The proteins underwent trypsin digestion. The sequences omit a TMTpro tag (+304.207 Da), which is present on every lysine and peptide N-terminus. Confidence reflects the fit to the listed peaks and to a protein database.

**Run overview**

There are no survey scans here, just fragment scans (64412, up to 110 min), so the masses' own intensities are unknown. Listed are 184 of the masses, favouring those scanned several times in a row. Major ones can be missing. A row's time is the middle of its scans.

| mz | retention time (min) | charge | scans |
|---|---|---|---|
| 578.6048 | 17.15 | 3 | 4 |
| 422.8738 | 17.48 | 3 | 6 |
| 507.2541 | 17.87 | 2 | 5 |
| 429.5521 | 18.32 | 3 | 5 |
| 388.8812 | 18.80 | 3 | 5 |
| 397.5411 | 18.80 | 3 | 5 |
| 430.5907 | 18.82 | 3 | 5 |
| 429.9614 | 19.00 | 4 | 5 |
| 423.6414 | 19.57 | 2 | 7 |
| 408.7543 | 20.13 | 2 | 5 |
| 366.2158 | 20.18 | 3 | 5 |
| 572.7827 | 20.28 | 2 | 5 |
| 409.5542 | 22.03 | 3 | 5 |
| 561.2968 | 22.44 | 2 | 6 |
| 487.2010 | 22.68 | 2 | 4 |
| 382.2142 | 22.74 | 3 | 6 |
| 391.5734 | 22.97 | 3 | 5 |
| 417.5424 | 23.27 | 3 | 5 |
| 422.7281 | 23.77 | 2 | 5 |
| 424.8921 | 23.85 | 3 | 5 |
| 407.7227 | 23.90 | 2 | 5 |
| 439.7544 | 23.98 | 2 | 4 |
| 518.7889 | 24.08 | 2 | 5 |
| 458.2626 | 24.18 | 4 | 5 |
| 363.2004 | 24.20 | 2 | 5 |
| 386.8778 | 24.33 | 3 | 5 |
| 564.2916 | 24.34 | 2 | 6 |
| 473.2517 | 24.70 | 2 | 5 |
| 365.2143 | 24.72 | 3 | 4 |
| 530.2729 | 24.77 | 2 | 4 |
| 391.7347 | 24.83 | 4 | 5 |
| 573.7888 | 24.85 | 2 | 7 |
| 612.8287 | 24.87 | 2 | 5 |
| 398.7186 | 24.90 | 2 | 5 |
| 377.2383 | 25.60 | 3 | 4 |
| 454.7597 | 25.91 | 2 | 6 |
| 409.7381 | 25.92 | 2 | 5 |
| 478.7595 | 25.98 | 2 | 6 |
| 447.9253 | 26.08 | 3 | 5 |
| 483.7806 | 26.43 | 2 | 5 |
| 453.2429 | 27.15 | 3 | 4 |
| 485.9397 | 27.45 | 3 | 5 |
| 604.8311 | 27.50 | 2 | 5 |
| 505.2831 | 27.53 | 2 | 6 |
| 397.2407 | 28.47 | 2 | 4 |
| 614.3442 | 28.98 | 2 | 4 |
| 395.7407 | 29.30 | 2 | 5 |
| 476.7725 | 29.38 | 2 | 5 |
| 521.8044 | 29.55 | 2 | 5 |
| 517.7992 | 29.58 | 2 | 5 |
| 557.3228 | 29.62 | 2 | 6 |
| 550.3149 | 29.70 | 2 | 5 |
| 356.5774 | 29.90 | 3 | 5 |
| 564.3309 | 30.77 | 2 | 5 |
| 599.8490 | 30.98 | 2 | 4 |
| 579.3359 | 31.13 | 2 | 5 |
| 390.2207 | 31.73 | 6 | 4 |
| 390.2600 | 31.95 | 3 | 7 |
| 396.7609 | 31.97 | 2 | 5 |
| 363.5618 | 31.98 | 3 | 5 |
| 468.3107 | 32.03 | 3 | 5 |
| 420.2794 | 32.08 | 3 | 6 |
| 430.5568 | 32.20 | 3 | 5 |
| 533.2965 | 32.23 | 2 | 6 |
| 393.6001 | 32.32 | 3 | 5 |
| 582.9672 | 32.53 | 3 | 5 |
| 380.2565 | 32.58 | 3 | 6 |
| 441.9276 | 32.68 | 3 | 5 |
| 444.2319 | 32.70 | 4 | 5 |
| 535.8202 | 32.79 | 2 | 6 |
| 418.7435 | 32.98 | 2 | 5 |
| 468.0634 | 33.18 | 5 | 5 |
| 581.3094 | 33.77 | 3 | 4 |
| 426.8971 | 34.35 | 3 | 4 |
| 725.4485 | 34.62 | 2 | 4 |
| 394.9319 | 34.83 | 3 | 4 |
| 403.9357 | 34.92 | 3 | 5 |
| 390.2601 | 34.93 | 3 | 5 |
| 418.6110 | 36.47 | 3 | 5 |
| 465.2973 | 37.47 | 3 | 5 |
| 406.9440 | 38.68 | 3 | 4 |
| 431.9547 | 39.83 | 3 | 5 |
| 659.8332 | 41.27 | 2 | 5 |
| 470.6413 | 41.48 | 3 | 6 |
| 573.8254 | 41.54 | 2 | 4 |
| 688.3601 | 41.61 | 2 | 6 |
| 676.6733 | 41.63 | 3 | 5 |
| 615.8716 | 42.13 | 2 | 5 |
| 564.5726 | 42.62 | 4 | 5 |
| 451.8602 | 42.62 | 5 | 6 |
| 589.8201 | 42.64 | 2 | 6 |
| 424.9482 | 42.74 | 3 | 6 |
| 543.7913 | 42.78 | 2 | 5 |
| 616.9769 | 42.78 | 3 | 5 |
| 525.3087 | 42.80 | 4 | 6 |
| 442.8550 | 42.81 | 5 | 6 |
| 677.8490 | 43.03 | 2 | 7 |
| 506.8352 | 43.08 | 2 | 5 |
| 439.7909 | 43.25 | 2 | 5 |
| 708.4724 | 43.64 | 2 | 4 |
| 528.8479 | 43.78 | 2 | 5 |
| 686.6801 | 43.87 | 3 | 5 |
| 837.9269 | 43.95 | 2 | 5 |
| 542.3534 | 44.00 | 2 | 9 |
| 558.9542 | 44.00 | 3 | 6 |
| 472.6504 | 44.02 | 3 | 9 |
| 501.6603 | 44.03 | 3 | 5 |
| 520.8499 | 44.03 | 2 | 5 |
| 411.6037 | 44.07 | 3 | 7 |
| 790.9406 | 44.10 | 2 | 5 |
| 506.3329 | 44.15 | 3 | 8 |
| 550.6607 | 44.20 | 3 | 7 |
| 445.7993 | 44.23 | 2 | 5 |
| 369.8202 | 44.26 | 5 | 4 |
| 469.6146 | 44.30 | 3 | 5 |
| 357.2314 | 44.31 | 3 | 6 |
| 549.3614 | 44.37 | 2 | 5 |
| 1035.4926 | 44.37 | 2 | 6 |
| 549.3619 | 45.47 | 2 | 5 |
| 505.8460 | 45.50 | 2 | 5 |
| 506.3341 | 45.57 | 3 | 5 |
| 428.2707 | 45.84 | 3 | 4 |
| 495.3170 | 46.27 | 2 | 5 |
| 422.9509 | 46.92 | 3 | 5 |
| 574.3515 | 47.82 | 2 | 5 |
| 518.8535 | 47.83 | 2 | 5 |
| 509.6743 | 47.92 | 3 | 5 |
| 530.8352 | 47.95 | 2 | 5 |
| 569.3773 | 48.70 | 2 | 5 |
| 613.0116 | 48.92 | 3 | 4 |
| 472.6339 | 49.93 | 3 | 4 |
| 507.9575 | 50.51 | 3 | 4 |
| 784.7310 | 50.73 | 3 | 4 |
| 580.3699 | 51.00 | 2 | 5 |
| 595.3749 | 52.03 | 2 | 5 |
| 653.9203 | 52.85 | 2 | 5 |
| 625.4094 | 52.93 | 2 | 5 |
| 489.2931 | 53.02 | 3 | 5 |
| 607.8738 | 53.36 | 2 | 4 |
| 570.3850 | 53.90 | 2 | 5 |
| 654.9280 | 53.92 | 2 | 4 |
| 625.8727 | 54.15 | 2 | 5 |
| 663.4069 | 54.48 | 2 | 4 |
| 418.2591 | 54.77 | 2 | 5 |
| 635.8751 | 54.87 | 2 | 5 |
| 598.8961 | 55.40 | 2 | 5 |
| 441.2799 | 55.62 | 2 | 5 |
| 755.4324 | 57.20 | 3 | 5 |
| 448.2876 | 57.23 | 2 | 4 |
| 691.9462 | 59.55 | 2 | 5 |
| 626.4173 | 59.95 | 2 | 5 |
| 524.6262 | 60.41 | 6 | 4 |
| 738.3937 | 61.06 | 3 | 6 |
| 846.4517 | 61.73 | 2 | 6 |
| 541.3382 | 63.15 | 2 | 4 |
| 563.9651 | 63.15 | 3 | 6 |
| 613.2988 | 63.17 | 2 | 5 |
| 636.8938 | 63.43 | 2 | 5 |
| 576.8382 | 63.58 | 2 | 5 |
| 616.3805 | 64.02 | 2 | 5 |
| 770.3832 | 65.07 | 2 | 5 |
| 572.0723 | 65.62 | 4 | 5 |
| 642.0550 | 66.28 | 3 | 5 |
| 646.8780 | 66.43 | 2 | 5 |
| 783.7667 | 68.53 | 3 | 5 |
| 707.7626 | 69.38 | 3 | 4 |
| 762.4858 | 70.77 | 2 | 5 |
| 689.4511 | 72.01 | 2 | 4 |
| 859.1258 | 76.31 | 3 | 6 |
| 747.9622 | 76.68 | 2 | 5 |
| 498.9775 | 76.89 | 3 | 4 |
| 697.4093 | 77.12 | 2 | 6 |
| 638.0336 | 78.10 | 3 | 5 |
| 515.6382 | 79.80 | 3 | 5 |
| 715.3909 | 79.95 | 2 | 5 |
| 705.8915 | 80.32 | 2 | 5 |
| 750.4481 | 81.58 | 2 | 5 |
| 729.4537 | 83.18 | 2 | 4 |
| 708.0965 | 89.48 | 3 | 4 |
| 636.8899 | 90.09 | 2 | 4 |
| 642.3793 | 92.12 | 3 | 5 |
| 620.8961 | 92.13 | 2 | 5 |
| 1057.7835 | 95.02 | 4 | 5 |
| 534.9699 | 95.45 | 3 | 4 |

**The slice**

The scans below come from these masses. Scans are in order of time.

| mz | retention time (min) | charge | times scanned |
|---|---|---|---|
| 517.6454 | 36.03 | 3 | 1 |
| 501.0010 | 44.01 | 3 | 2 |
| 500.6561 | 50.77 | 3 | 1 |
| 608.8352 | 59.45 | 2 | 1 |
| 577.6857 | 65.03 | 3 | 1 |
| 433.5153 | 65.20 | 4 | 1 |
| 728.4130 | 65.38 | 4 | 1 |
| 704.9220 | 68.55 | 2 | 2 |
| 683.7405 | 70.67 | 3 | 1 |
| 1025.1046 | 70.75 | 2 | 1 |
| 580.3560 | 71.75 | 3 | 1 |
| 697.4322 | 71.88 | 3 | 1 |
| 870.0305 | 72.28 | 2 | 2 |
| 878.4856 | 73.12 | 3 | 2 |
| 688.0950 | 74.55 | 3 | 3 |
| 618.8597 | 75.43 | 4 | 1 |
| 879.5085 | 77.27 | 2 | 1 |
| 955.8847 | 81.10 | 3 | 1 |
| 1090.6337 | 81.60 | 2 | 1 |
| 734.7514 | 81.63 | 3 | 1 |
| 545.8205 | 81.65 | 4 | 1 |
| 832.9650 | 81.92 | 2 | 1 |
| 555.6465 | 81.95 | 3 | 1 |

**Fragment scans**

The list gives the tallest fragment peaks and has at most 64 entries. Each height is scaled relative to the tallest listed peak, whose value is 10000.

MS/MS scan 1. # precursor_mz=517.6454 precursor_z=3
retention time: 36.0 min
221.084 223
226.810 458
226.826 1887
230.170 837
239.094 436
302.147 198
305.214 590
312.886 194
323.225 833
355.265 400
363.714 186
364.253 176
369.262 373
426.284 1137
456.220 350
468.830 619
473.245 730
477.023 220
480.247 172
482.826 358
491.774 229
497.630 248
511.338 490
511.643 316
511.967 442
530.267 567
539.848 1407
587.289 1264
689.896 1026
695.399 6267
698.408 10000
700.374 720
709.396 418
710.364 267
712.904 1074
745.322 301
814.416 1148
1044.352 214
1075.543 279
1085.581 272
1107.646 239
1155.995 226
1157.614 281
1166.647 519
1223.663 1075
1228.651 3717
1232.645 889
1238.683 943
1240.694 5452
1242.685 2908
Identified fragments:
y3-NH3: 302.147
tag ion: 305.214
b1++: 369.262
b2++: 426.284
y5-NH3: 456.220
y5: 473.245
b3++: 482.826
b4++: 511.338
parent-H2O+++: 511.643
parent-NH3+++: 511.967
y6: 530.267
b5++: 539.848
y7: 587.289
y8: 700.374
y9: 814.416
Match: KNIGGPGGSR
ID confidence: 99%

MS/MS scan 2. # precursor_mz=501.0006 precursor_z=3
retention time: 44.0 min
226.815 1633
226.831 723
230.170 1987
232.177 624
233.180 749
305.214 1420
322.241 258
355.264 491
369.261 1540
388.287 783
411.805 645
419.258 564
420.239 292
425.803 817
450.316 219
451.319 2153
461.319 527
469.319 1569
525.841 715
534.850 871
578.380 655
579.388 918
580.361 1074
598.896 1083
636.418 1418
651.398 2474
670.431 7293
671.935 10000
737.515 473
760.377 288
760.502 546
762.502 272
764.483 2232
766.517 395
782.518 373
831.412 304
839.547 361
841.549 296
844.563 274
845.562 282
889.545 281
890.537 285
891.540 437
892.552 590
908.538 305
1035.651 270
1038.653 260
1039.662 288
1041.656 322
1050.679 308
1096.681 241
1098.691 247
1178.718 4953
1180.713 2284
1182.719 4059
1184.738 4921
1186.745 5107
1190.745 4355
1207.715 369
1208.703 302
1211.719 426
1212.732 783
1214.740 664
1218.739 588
Identified fragments: -
Match: unknown

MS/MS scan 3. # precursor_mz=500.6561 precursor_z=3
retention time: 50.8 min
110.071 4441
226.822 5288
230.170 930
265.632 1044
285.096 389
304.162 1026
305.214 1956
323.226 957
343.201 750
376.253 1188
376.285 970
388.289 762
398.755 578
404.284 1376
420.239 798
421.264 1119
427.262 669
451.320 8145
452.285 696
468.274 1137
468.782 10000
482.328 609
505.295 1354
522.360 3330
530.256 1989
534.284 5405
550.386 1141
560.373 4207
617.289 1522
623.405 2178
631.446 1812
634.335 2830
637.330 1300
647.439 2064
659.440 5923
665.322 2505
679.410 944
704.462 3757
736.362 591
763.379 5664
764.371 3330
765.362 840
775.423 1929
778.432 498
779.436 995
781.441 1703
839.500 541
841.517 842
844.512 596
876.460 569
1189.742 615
Identified fragments:
imm(H): 110.071
tag ion: 305.214
a1: 376.285
b5++: 398.755
b1: 404.284
y5++: 421.264
b6++: 427.262
y1: 451.320
y2: 550.386
b3: 560.373
a4: 631.446
y3: 647.439
b4: 659.440
y4: 704.462
y5: 841.517
Match: VVGVHGPVK
ID confidence: 99%
Apparently also in the isolation window: AEEELTAK (3+), giving b2 505.295, y2 522.360, y3 623.405, b3 634.335, b4 763.379, b5 876.460

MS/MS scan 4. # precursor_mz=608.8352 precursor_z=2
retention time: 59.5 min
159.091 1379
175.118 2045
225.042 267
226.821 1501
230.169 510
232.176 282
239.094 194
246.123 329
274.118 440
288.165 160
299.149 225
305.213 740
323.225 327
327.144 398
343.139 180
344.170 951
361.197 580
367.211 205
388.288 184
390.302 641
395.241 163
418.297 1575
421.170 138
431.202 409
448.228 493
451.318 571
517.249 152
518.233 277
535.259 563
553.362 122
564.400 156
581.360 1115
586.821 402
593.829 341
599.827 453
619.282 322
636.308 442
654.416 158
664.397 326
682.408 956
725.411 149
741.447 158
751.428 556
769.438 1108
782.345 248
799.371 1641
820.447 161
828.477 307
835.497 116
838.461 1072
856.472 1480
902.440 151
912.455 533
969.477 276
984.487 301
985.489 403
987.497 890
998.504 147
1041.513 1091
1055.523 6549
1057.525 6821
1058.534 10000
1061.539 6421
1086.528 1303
Identified fragments:
imm(W): 159.091
y1: 175.118
tag ion: 305.213
y2-NH3: 344.170
y2: 361.197
a1: 390.302
b1: 418.297
y3-NH3: 431.202
y3: 448.228
y4-H2O: 517.249
y4-NH3: 518.233
y4: 535.259
a2: 553.362
b2: 581.360
parent-H2O++: 599.827
y5-NH3: 619.282
y5: 636.308
a3: 654.416
b3-H2O: 664.397
b3: 682.408
a4: 741.447
b4-H2O: 751.428
b4: 769.438
y6-NH3: 782.345
y6: 799.371
a5: 828.477
b5-H2O: 838.461
b5: 856.472
Match: LYTSSWR
ID confidence: 99%

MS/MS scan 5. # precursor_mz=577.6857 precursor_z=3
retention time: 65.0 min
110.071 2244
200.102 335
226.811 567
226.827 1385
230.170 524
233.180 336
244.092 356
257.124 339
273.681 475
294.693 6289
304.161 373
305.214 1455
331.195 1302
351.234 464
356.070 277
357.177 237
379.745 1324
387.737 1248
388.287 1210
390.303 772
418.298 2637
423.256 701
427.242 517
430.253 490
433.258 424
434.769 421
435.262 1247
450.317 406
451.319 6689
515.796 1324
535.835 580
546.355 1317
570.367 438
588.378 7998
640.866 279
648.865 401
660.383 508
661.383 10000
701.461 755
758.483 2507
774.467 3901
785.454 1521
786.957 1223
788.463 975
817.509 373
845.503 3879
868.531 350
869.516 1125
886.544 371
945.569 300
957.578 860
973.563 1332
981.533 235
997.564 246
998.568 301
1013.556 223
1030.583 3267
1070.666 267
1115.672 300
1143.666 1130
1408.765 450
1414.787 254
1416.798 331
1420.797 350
Identified fragments:
imm(H): 110.071
internal-AQ: 200.102
internal-QD: 244.092
internal-AQG: 257.124
y2++: 294.693
tag ion: 305.214
y3++: 351.234
internal-QDL: 357.177
y4++: 379.745
a1: 390.303
b1: 418.298
y5-NH3++: 435.262
y1: 451.319
y7++: 535.835
b2: 546.355
y2-H2O: 570.367
y2: 588.378
b9++: 640.866
y9-NH3++: 648.865
b3: 661.383
y3: 701.461
y4: 758.483
b4: 774.467
a5: 817.509
b5: 845.503
y5-NH3: 869.516
y5: 886.544
a6: 945.569
y6: 957.578
b6: 973.563
b7-NH3: 1013.556
b7: 1030.583
y7: 1070.666
a8: 1115.672
b8: 1143.666
Match: IQDLAQGIHK
ID confidence: 99%

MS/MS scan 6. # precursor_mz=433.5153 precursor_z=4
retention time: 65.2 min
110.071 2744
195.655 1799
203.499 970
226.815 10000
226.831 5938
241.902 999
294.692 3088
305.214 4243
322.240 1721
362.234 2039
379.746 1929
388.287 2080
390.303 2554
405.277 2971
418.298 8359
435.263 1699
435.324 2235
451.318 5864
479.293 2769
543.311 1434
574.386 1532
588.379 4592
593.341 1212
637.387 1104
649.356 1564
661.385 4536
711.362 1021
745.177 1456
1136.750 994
The same neutral mass as scan 5, at another charge and at about the same time. The peaks in common include that scan's b1, b3, y1, y2, y2++ and y4++.
Identified fragments:
imm(H): 110.071
y2++: 294.692
tag ion: 305.214
y4++: 379.746
a1: 390.303
b1: 418.298
y5-NH3++: 435.263
y1: 451.318
y6++: 479.293
y2: 588.379
b3: 661.385
Match: IQDLAQGIHK
ID confidence: 99%

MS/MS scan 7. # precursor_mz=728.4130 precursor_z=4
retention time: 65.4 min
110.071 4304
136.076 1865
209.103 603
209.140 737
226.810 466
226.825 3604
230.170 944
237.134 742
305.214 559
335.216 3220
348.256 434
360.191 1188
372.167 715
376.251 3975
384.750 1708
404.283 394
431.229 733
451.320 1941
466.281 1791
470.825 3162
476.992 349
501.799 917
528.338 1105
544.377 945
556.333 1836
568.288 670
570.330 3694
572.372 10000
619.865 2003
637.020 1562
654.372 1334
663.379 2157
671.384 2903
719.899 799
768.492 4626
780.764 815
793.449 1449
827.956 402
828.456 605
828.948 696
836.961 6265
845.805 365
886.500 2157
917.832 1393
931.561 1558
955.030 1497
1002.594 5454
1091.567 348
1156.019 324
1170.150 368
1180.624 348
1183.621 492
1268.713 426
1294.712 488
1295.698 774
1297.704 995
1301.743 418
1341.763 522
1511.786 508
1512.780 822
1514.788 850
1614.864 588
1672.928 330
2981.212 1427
Identified fragments:
imm(H): 110.071
imm(Y): 136.076
internal-AH: 209.103
internal-HV-CO: 209.140
internal-HV: 237.134
tag ion: 305.214
a1: 348.256
internal-PVY: 360.191
internal-YAH: 372.167
b1: 376.251
internal-PVYA: 431.229
y1: 451.320
y3++: 470.825
y4++: 528.338
a3: 544.377
internal-PVYAH: 568.288
b8++: 570.330
b3: 572.372
b9++: 619.865
y12+++: 637.020
b10-H2O++: 654.372
b10++: 663.379
y7++: 671.384
b11-H2O++: 719.899
b5: 768.492
y9++: 793.449
y10-H2O++: 827.956
y10-NH3++: 828.456
y10++: 836.961
y18+++: 845.805
y11++: 886.500
b6: 931.561
y12++: 955.030
b7: 1002.594
y16++: 1170.150
y7: 1341.763
y10: 1672.928
Match: APVPVYAHVSMINGDDGKK
ID confidence: 99%

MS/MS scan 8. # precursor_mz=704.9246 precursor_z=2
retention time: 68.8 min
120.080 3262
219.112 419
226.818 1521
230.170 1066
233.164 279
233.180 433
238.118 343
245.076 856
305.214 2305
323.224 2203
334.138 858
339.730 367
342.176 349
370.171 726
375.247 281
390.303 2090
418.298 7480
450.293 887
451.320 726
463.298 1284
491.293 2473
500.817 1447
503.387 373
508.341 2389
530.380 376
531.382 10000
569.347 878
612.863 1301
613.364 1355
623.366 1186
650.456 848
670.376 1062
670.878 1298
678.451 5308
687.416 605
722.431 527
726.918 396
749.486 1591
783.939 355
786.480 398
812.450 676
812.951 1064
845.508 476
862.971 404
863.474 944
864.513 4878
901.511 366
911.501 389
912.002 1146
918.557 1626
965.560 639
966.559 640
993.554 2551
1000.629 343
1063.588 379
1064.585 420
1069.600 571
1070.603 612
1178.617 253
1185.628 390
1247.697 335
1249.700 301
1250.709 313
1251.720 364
Identified fragments:
tag ion: 305.214
y1: 451.320
a1: 463.298
b1: 491.293
y2: 508.341
y3: 623.366
b3: 687.416
y4: 722.431
b4: 786.480
b5: 901.511
y6: 918.557
Match: WPVVDGK
ID confidence: 90%

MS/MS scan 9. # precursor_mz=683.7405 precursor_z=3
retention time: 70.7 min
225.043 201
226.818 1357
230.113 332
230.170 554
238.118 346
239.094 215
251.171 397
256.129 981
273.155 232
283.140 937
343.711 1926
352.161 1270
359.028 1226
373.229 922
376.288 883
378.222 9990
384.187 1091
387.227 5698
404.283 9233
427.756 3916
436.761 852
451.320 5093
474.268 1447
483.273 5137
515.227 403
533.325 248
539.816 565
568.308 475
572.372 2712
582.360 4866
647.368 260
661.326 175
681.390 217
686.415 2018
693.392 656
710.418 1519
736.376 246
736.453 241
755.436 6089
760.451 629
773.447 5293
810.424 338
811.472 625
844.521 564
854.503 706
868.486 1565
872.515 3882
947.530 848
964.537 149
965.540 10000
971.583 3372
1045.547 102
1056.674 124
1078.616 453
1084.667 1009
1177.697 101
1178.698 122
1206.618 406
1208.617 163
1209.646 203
Identified fragments:
internal-TQ: 230.113
internal-PGT-H2O: 238.118
internal-PGT: 256.129
internal-PAN: 283.140
a1: 376.288
internal-PGTQ: 384.187
b1: 404.283
y1: 451.320
y6-H2O++: 474.268
y6++: 483.273
internal-PGTQM: 515.227
y7++: 539.816
internal-PANSVV: 568.308
b3: 572.372
y2: 582.360
b4: 686.415
y3-NH3: 693.392
y3: 710.418
b5-H2O: 755.436
b5: 773.447
y4: 811.472
a6: 844.521
b6-H2O: 854.503
y5: 868.486
b6: 872.515
y6-H2O: 947.530
y6: 965.540
b7: 971.583
a8: 1056.674
y7: 1078.616
b8: 1084.667
y8: 1177.697
y8 isotope: 1178.698
Match: VPANSVVIPGTQMK
ID confidence: 99%

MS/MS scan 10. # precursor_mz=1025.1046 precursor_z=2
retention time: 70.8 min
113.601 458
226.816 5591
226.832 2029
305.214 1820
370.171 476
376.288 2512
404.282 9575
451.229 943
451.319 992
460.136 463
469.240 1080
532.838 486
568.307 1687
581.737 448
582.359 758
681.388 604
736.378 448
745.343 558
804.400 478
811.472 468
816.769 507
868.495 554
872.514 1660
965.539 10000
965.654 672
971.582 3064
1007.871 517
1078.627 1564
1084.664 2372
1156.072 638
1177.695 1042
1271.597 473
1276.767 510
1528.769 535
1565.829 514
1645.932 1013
The same neutral mass as scan 9, in a different charge state and at about the same time. The peaks in common include that scan's b8, y1, y2, y4, y5, y6, y7 and y8.
Identified fragments:
tag ion: 305.214
internal-PANS: 370.171
a1: 376.288
b1: 404.282
y1: 451.319
internal-PANSV: 469.240
internal-PANSVV: 568.307
y2: 582.359
y4: 811.472
y5: 868.495
b6: 872.514
y6: 965.539
b7: 971.582
y7: 1078.627
b8: 1084.664
y8: 1177.695
y9: 1276.767
y13: 1645.932
Match: VPANSVVIPGTQMK
ID confidence: 99%

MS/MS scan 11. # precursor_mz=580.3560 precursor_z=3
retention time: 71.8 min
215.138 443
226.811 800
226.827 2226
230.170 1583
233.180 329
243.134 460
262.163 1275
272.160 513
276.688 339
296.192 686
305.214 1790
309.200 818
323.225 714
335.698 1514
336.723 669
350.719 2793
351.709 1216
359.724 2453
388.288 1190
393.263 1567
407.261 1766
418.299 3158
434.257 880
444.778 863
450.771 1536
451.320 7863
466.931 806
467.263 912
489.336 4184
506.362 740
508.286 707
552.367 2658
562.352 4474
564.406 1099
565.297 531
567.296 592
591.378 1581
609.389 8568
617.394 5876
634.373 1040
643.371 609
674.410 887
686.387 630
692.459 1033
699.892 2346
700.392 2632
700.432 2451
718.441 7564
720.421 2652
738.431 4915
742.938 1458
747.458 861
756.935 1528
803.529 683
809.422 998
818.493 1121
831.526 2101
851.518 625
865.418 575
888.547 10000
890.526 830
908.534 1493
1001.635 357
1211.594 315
Identified fragments:
internal-TL: 215.138
internal-IE: 243.134
internal-TLG: 272.160
y2++: 276.688
y3-H2O++: 296.192
tag ion: 305.214
b1: 418.299
y1: 451.320
b2: 489.336
y2: 552.367
y3-H2O: 591.378
y3: 609.389
b3: 617.394
b4-H2O: 700.432
b4: 718.441
y4-H2O: 720.421
y4: 738.431
a5: 803.529
b5: 831.526
y5: 851.518
b6: 888.547
y6-H2O: 890.526
y6: 908.534
b7: 1001.635
Match: LAQTLGIEGTK
ID confidence: 99%

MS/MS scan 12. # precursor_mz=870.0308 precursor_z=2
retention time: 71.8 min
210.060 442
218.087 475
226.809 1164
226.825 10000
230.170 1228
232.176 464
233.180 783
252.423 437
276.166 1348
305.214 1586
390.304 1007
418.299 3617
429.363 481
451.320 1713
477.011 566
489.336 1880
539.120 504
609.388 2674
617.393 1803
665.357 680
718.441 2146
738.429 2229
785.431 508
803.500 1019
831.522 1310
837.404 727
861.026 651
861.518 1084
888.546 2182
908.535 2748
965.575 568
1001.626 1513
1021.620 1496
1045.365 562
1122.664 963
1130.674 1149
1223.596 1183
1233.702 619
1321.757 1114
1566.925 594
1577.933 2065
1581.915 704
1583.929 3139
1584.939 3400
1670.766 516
Same neutral mass as scan 11, at another charge and at about the same time. Shared peaks include that scan's b4, b5, b6, b7, y1, y3, y4 and y6.
Identified fragments:
tag ion: 305.214
a1: 390.304
b1: 418.299
y1: 451.320
b2: 489.336
y3: 609.388
b3: 617.393
b4: 718.441
y4: 738.429
b5: 831.522
parent-H2O++: 861.026
parent-NH3++: 861.518
b6: 888.546
y6: 908.535
b7: 1001.626
y7: 1021.620
y8: 1122.664
b8: 1130.674
y9-NH3: 1233.702
y10: 1321.757
Match: LAQTLGIEGTK
ID confidence: 99%

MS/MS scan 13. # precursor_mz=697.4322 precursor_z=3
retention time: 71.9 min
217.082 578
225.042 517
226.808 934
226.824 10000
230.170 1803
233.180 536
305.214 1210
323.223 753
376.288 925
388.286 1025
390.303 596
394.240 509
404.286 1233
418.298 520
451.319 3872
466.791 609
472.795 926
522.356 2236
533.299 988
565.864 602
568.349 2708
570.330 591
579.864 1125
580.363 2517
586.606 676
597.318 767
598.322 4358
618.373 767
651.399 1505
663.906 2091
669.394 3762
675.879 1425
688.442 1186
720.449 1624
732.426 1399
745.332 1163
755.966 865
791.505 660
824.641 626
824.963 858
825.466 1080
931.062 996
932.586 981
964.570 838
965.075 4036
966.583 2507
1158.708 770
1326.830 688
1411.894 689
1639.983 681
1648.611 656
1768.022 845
Identified fragments:
tag ion: 305.214
a1: 390.303
b1: 418.298
y1: 451.319
y6++: 466.791
b5++: 472.795
b7++: 579.864
y2: 580.363
y3: 651.399
b9++: 663.906
b10++: 720.449
b11++: 755.966
y6: 932.586
b7: 1158.708
b12: 1639.983
Match: LLRQELTPALAEK
ID confidence: 99%

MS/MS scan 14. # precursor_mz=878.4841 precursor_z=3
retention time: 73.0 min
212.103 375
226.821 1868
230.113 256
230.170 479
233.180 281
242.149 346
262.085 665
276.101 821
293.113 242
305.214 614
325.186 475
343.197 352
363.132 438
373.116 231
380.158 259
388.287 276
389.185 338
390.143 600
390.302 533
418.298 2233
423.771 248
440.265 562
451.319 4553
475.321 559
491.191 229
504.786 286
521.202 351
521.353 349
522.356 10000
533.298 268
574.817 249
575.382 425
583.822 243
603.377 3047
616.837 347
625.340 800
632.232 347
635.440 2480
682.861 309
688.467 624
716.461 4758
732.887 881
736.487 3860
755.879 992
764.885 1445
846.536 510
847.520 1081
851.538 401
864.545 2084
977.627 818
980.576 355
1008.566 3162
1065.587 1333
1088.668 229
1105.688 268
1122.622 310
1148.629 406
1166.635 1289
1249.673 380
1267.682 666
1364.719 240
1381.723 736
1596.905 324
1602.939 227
Identified fragments:
internal-QT-H2O: 212.103
internal-QT: 230.113
internal-QI: 242.149
internal-NM(ox): 262.085
internal-M(ox)Q: 276.101
internal-YE: 293.113
tag ion: 305.214
internal-LQT-H2O: 325.186
internal-LQT: 343.197
internal-TNM(ox): 363.132
internal-M(ox)QL: 389.185
internal-NM(ox)Q: 390.143
a1: 390.302
b1: 418.298
y5-H2O++: 423.771
y1: 451.319
b2: 475.321
internal-TNM(ox)Q: 491.191
y2: 522.356
a3: 575.382
b3: 603.377
y3: 635.440
a4: 688.467
b4: 716.461
y4: 736.487
y5-H2O: 846.536
y5-NH3: 847.520
y5: 864.545
y6: 977.627
a6: 980.576
b6: 1008.566
b7: 1065.587
y7-NH3: 1088.668
y7: 1105.688
b8-H2O: 1148.629
b8: 1166.635
b9-H2O: 1249.673
b9: 1267.682
b10: 1381.723
Match: IGQIYEGTTNM(ox)QLQTIAK
ID confidence: 99%

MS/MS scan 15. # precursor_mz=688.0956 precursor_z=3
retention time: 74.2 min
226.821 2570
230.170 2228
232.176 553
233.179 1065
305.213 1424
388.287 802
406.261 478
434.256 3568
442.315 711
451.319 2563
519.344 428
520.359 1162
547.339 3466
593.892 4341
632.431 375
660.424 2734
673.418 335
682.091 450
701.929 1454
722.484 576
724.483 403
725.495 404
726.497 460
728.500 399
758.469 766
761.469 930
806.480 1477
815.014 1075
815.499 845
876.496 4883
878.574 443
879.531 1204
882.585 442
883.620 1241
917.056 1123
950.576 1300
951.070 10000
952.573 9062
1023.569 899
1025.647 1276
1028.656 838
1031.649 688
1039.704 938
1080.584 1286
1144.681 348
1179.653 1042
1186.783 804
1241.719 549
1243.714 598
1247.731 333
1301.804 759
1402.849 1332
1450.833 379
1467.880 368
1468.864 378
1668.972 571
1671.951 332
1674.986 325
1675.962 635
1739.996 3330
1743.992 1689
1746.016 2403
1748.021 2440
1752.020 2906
Identified fragments:
tag ion: 305.213
a1: 406.261
b1: 434.256
y2++: 442.315
y1: 451.319
a2: 519.344
y4++: 520.359
b2: 547.339
y5++: 593.892
a3: 632.431
b3: 660.424
parent-H2O+++: 682.091
y7++: 701.929
y8++: 758.469
b4: 761.469
b9++: 806.480
y9++: 815.014
b5: 876.496
y2: 883.620
b6: 1023.569
y4: 1039.704
b7: 1080.584
b8: 1179.653
y5: 1186.783
y6: 1301.804
y7: 1402.849
Match: ELITDFGVKK
ID confidence: 99%

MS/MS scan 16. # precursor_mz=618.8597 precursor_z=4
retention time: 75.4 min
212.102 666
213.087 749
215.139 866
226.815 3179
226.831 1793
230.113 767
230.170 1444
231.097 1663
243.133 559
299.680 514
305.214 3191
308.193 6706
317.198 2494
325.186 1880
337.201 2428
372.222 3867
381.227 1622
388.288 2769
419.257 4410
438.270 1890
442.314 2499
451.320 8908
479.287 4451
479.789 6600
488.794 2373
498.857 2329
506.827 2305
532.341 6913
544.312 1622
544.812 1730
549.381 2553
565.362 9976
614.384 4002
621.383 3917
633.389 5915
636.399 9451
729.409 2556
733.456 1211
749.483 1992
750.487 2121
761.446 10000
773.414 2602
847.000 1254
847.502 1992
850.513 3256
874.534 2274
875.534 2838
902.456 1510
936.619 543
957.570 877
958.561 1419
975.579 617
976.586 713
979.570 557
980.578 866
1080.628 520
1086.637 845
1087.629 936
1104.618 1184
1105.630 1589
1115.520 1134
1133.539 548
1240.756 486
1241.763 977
Identified fragments:
tag ion: 305.214
y2++: 442.314
y1: 451.320
y3++: 498.857
y4++: 549.381
b4: 773.414
y10++: 850.513
b5: 902.456
b8: 1133.539
Match: SFSFESGSLETLKK
ID confidence: 90%

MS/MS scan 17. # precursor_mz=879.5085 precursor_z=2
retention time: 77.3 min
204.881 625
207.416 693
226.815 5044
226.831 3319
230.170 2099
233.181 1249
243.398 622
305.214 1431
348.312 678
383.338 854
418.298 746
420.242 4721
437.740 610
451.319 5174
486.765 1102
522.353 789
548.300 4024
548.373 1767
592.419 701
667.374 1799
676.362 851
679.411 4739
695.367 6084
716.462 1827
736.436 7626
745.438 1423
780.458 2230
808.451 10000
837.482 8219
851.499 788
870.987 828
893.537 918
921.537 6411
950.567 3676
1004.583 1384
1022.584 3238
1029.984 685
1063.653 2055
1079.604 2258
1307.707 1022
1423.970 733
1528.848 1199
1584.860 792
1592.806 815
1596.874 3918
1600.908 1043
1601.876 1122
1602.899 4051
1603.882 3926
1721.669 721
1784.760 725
Identified fragments:
tag ion: 305.214
b1: 420.242
y1: 451.319
b2: 548.300
a3: 667.374
y3: 679.411
b3: 695.367
y4: 736.436
a4: 780.458
b4: 808.451
y5: 837.482
a5: 893.537
b5: 921.537
y6: 950.567
b6-H2O: 1004.583
b6: 1022.584
y7: 1063.653
b7: 1079.604
b9: 1307.707
Match: DQFLITGPMK
ID confidence: 99%

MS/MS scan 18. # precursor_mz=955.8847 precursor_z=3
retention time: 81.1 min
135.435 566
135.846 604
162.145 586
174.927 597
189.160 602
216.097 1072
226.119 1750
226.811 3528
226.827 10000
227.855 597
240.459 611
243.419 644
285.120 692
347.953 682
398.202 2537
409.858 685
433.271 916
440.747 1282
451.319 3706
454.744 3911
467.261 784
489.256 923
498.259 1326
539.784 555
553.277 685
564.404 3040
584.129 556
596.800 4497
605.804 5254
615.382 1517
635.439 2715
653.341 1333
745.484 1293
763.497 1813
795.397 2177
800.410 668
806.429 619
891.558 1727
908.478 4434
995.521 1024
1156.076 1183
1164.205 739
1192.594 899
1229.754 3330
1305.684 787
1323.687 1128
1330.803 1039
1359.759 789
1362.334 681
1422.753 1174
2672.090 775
Identified fragments:
b1: 433.271
y1: 451.319
internal-PQLQ: 467.261
y2: 564.404
y8++: 615.382
y3: 635.439
y4-H2O: 745.484
y4: 763.497
b4: 795.397
y5: 891.558
b5: 908.478
b6: 995.521
b8-H2O: 1192.594
y8: 1229.754
b9-H2O: 1305.684
b9: 1323.687
y9: 1330.803
b10: 1422.753
Match: QTM(ox)NLSQSLVITPQLQQAIK
ID confidence: 99%

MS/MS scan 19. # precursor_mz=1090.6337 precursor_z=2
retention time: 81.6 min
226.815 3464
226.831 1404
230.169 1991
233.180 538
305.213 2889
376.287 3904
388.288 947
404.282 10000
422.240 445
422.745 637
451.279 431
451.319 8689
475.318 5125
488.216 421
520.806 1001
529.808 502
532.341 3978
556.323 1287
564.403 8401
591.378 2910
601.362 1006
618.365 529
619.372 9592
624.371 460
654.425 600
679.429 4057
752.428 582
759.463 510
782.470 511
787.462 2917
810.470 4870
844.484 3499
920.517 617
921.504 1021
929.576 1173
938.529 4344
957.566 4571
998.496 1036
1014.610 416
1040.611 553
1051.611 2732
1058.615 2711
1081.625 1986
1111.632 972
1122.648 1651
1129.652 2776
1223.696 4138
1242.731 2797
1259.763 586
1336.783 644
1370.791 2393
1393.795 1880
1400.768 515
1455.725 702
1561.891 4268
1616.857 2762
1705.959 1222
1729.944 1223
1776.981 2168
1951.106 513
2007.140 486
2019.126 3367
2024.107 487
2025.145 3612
Identified fragments:
tag ion: 305.213
a1: 376.287
b1: 404.282
y1: 451.319
b2: 475.318
internal-LQMD: 488.216
b3: 532.341
y2: 564.403
a4: 591.378
b4-H2O: 601.362
b4: 619.372
y3: 679.429
a6: 759.463
b6: 787.462
y4: 810.470
b7: 844.484
y5-H2O: 920.517
y5-NH3: 921.504
a8: 929.576
y5: 938.529
b8: 957.566
b9-H2O: 1040.611
y6: 1051.611
b9: 1058.615
parent-H2O++: 1081.625
b10-H2O: 1111.632
y7: 1122.648
b10: 1129.652
y8: 1223.696
b11: 1242.731
y9: 1336.783
b12: 1370.791
y10: 1393.795
y12: 1561.891
b14: 1616.857
y14: 1705.959
b15: 1729.944
y15: 1776.981
Match: VAGSPAGITALQMDIK
ID confidence: 99%

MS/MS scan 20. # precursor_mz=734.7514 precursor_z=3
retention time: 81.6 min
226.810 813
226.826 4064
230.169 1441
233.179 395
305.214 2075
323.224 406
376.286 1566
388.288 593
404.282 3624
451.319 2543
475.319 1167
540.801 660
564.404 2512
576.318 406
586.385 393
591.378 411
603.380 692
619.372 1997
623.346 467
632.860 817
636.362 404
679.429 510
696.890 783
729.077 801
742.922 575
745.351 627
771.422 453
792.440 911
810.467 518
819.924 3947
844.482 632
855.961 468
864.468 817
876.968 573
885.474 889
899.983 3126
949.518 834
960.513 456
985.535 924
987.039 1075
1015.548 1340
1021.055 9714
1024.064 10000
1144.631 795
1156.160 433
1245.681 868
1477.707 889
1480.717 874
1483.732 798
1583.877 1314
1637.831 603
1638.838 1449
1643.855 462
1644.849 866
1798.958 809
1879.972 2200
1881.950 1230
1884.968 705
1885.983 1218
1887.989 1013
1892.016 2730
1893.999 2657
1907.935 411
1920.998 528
Identified fragments: -
Match: unknown

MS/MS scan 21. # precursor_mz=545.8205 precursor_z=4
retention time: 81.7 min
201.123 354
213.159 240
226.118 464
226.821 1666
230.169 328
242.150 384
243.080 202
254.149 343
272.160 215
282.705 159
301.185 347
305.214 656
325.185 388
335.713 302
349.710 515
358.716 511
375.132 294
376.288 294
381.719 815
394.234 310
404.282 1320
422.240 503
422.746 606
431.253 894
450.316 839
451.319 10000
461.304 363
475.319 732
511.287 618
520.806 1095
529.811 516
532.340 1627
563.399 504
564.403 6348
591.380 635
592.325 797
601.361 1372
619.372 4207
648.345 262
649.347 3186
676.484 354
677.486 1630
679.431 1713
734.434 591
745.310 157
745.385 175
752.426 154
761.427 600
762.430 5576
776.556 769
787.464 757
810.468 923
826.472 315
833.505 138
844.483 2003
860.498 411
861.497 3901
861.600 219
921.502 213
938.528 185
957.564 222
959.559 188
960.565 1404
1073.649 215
Same neutral mass as scan 19, at another charge and at about the same time. Recurring here: scan 19's b6, b7, b8, y1, y2, y3, y4 and y5.
Identified fragments:
internal-PAG: 226.118
internal-LQ: 242.150
internal-GIT-H2O: 254.149
internal-GIT: 272.160
y2++: 282.705
tag ion: 305.214
internal-QMD: 375.132
a1: 376.288
b1: 404.282
y1: 451.319
b2: 475.319
internal-PAGITA: 511.287
b3: 532.340
y2: 564.403
a4: 591.380
b4-H2O: 601.361
b4: 619.372
y3: 679.431
b6: 787.464
y4: 810.468
b7-H2O: 826.472
b7: 844.483
y5-NH3: 921.502
y5: 938.528
b8: 957.564
Match: VAGSPAGITALQMDIK
ID confidence: 99%

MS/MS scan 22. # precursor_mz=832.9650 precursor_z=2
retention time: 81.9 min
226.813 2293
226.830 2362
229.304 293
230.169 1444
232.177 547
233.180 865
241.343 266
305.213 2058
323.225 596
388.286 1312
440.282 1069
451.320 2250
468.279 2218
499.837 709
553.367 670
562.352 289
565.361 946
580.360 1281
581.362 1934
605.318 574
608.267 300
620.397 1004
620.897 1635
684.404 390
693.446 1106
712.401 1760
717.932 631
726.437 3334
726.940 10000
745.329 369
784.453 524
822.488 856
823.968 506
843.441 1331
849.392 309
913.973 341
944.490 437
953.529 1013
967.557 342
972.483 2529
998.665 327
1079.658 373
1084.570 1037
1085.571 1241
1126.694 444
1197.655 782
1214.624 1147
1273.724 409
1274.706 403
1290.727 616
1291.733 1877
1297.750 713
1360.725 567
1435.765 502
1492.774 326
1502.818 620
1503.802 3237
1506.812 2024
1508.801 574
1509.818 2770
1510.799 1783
Identified fragments:
tag ion: 305.213
a1: 440.282
y1: 451.320
b1: 468.279
a2: 553.367
y2-H2O: 562.352
y2: 580.360
b2: 581.362
a3: 684.404
y3: 693.446
b3: 712.401
y4: 822.488
parent-H2O++: 823.968
b4: 843.441
a5: 944.490
y5: 953.529
b5: 972.483
y6: 1084.570
b6: 1085.571
y7: 1197.655
b7: 1214.624
Match: YLMMEIEK
ID confidence: 99%

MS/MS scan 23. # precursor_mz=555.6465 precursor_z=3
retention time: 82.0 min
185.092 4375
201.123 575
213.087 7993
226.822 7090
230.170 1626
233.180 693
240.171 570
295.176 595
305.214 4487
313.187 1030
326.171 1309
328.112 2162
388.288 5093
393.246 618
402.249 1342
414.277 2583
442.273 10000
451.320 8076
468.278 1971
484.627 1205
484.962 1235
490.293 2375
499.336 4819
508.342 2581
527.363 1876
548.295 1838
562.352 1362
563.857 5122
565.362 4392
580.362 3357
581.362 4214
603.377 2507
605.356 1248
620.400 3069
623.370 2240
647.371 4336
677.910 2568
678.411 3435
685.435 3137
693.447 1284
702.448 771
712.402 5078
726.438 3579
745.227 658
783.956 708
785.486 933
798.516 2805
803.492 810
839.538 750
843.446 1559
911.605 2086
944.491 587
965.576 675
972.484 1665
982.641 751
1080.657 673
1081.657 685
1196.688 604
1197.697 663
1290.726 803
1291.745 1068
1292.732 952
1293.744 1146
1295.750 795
The same neutral mass as scan 22, in a different charge state and at about the same time. The peaks in common include that scan's b1, b2, b3, b4, b5, y1, y2 and y3.
Identified fragments:
tag ion: 305.214
y1: 451.320
b1: 468.278
y2-H2O: 562.352
y2: 580.362
b2: 581.362
y3: 693.447
b3: 712.402
b4: 843.446
a5: 944.491
b5: 972.484
Match: YLMMEIEK
ID confidence: 99%
Apparently also in the isolation window: GQLVTVVGPITGAVDGK (4+), giving b2 490.293, y2 508.342, b3 603.377, y3 623.370, b4 702.448, b5 803.492

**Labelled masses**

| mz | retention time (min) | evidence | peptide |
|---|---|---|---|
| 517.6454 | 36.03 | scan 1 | KNIGGPGGSR |
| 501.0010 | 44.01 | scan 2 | unknown |
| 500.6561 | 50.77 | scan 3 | VVGVHGPVK |
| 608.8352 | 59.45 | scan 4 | LYTSSWR |
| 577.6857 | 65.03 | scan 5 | IQDLAQGIHK |
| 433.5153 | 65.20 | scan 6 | IQDLAQGIHK |
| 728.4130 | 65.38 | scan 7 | APVPVYAHVSMINGDDGKK |
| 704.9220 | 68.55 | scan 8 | WPVVDGK |
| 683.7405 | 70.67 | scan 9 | VPANSVVIPGTQMK |
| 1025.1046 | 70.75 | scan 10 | VPANSVVIPGTQMK |
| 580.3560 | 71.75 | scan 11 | LAQTLGIEGTK |
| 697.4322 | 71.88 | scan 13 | LLRQELTPALAEK |
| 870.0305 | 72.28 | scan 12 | LAQTLGIEGTK |
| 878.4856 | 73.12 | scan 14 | IGQIYEGTTNM(ox)QLQTIAK |
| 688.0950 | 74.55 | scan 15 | ELITDFGVKK |
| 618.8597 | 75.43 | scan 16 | SFSFESGSLETLKK |
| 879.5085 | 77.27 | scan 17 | DQFLITGPMK |
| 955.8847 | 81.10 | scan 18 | QTM(ox)NLSQSLVITPQLQQAIK |
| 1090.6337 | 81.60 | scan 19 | VAGSPAGITALQMDIK |
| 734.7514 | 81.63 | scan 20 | unknown |
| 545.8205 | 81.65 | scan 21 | VAGSPAGITALQMDIK |
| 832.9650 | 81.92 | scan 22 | YLMMEIEK |
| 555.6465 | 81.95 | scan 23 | YLMMEIEK |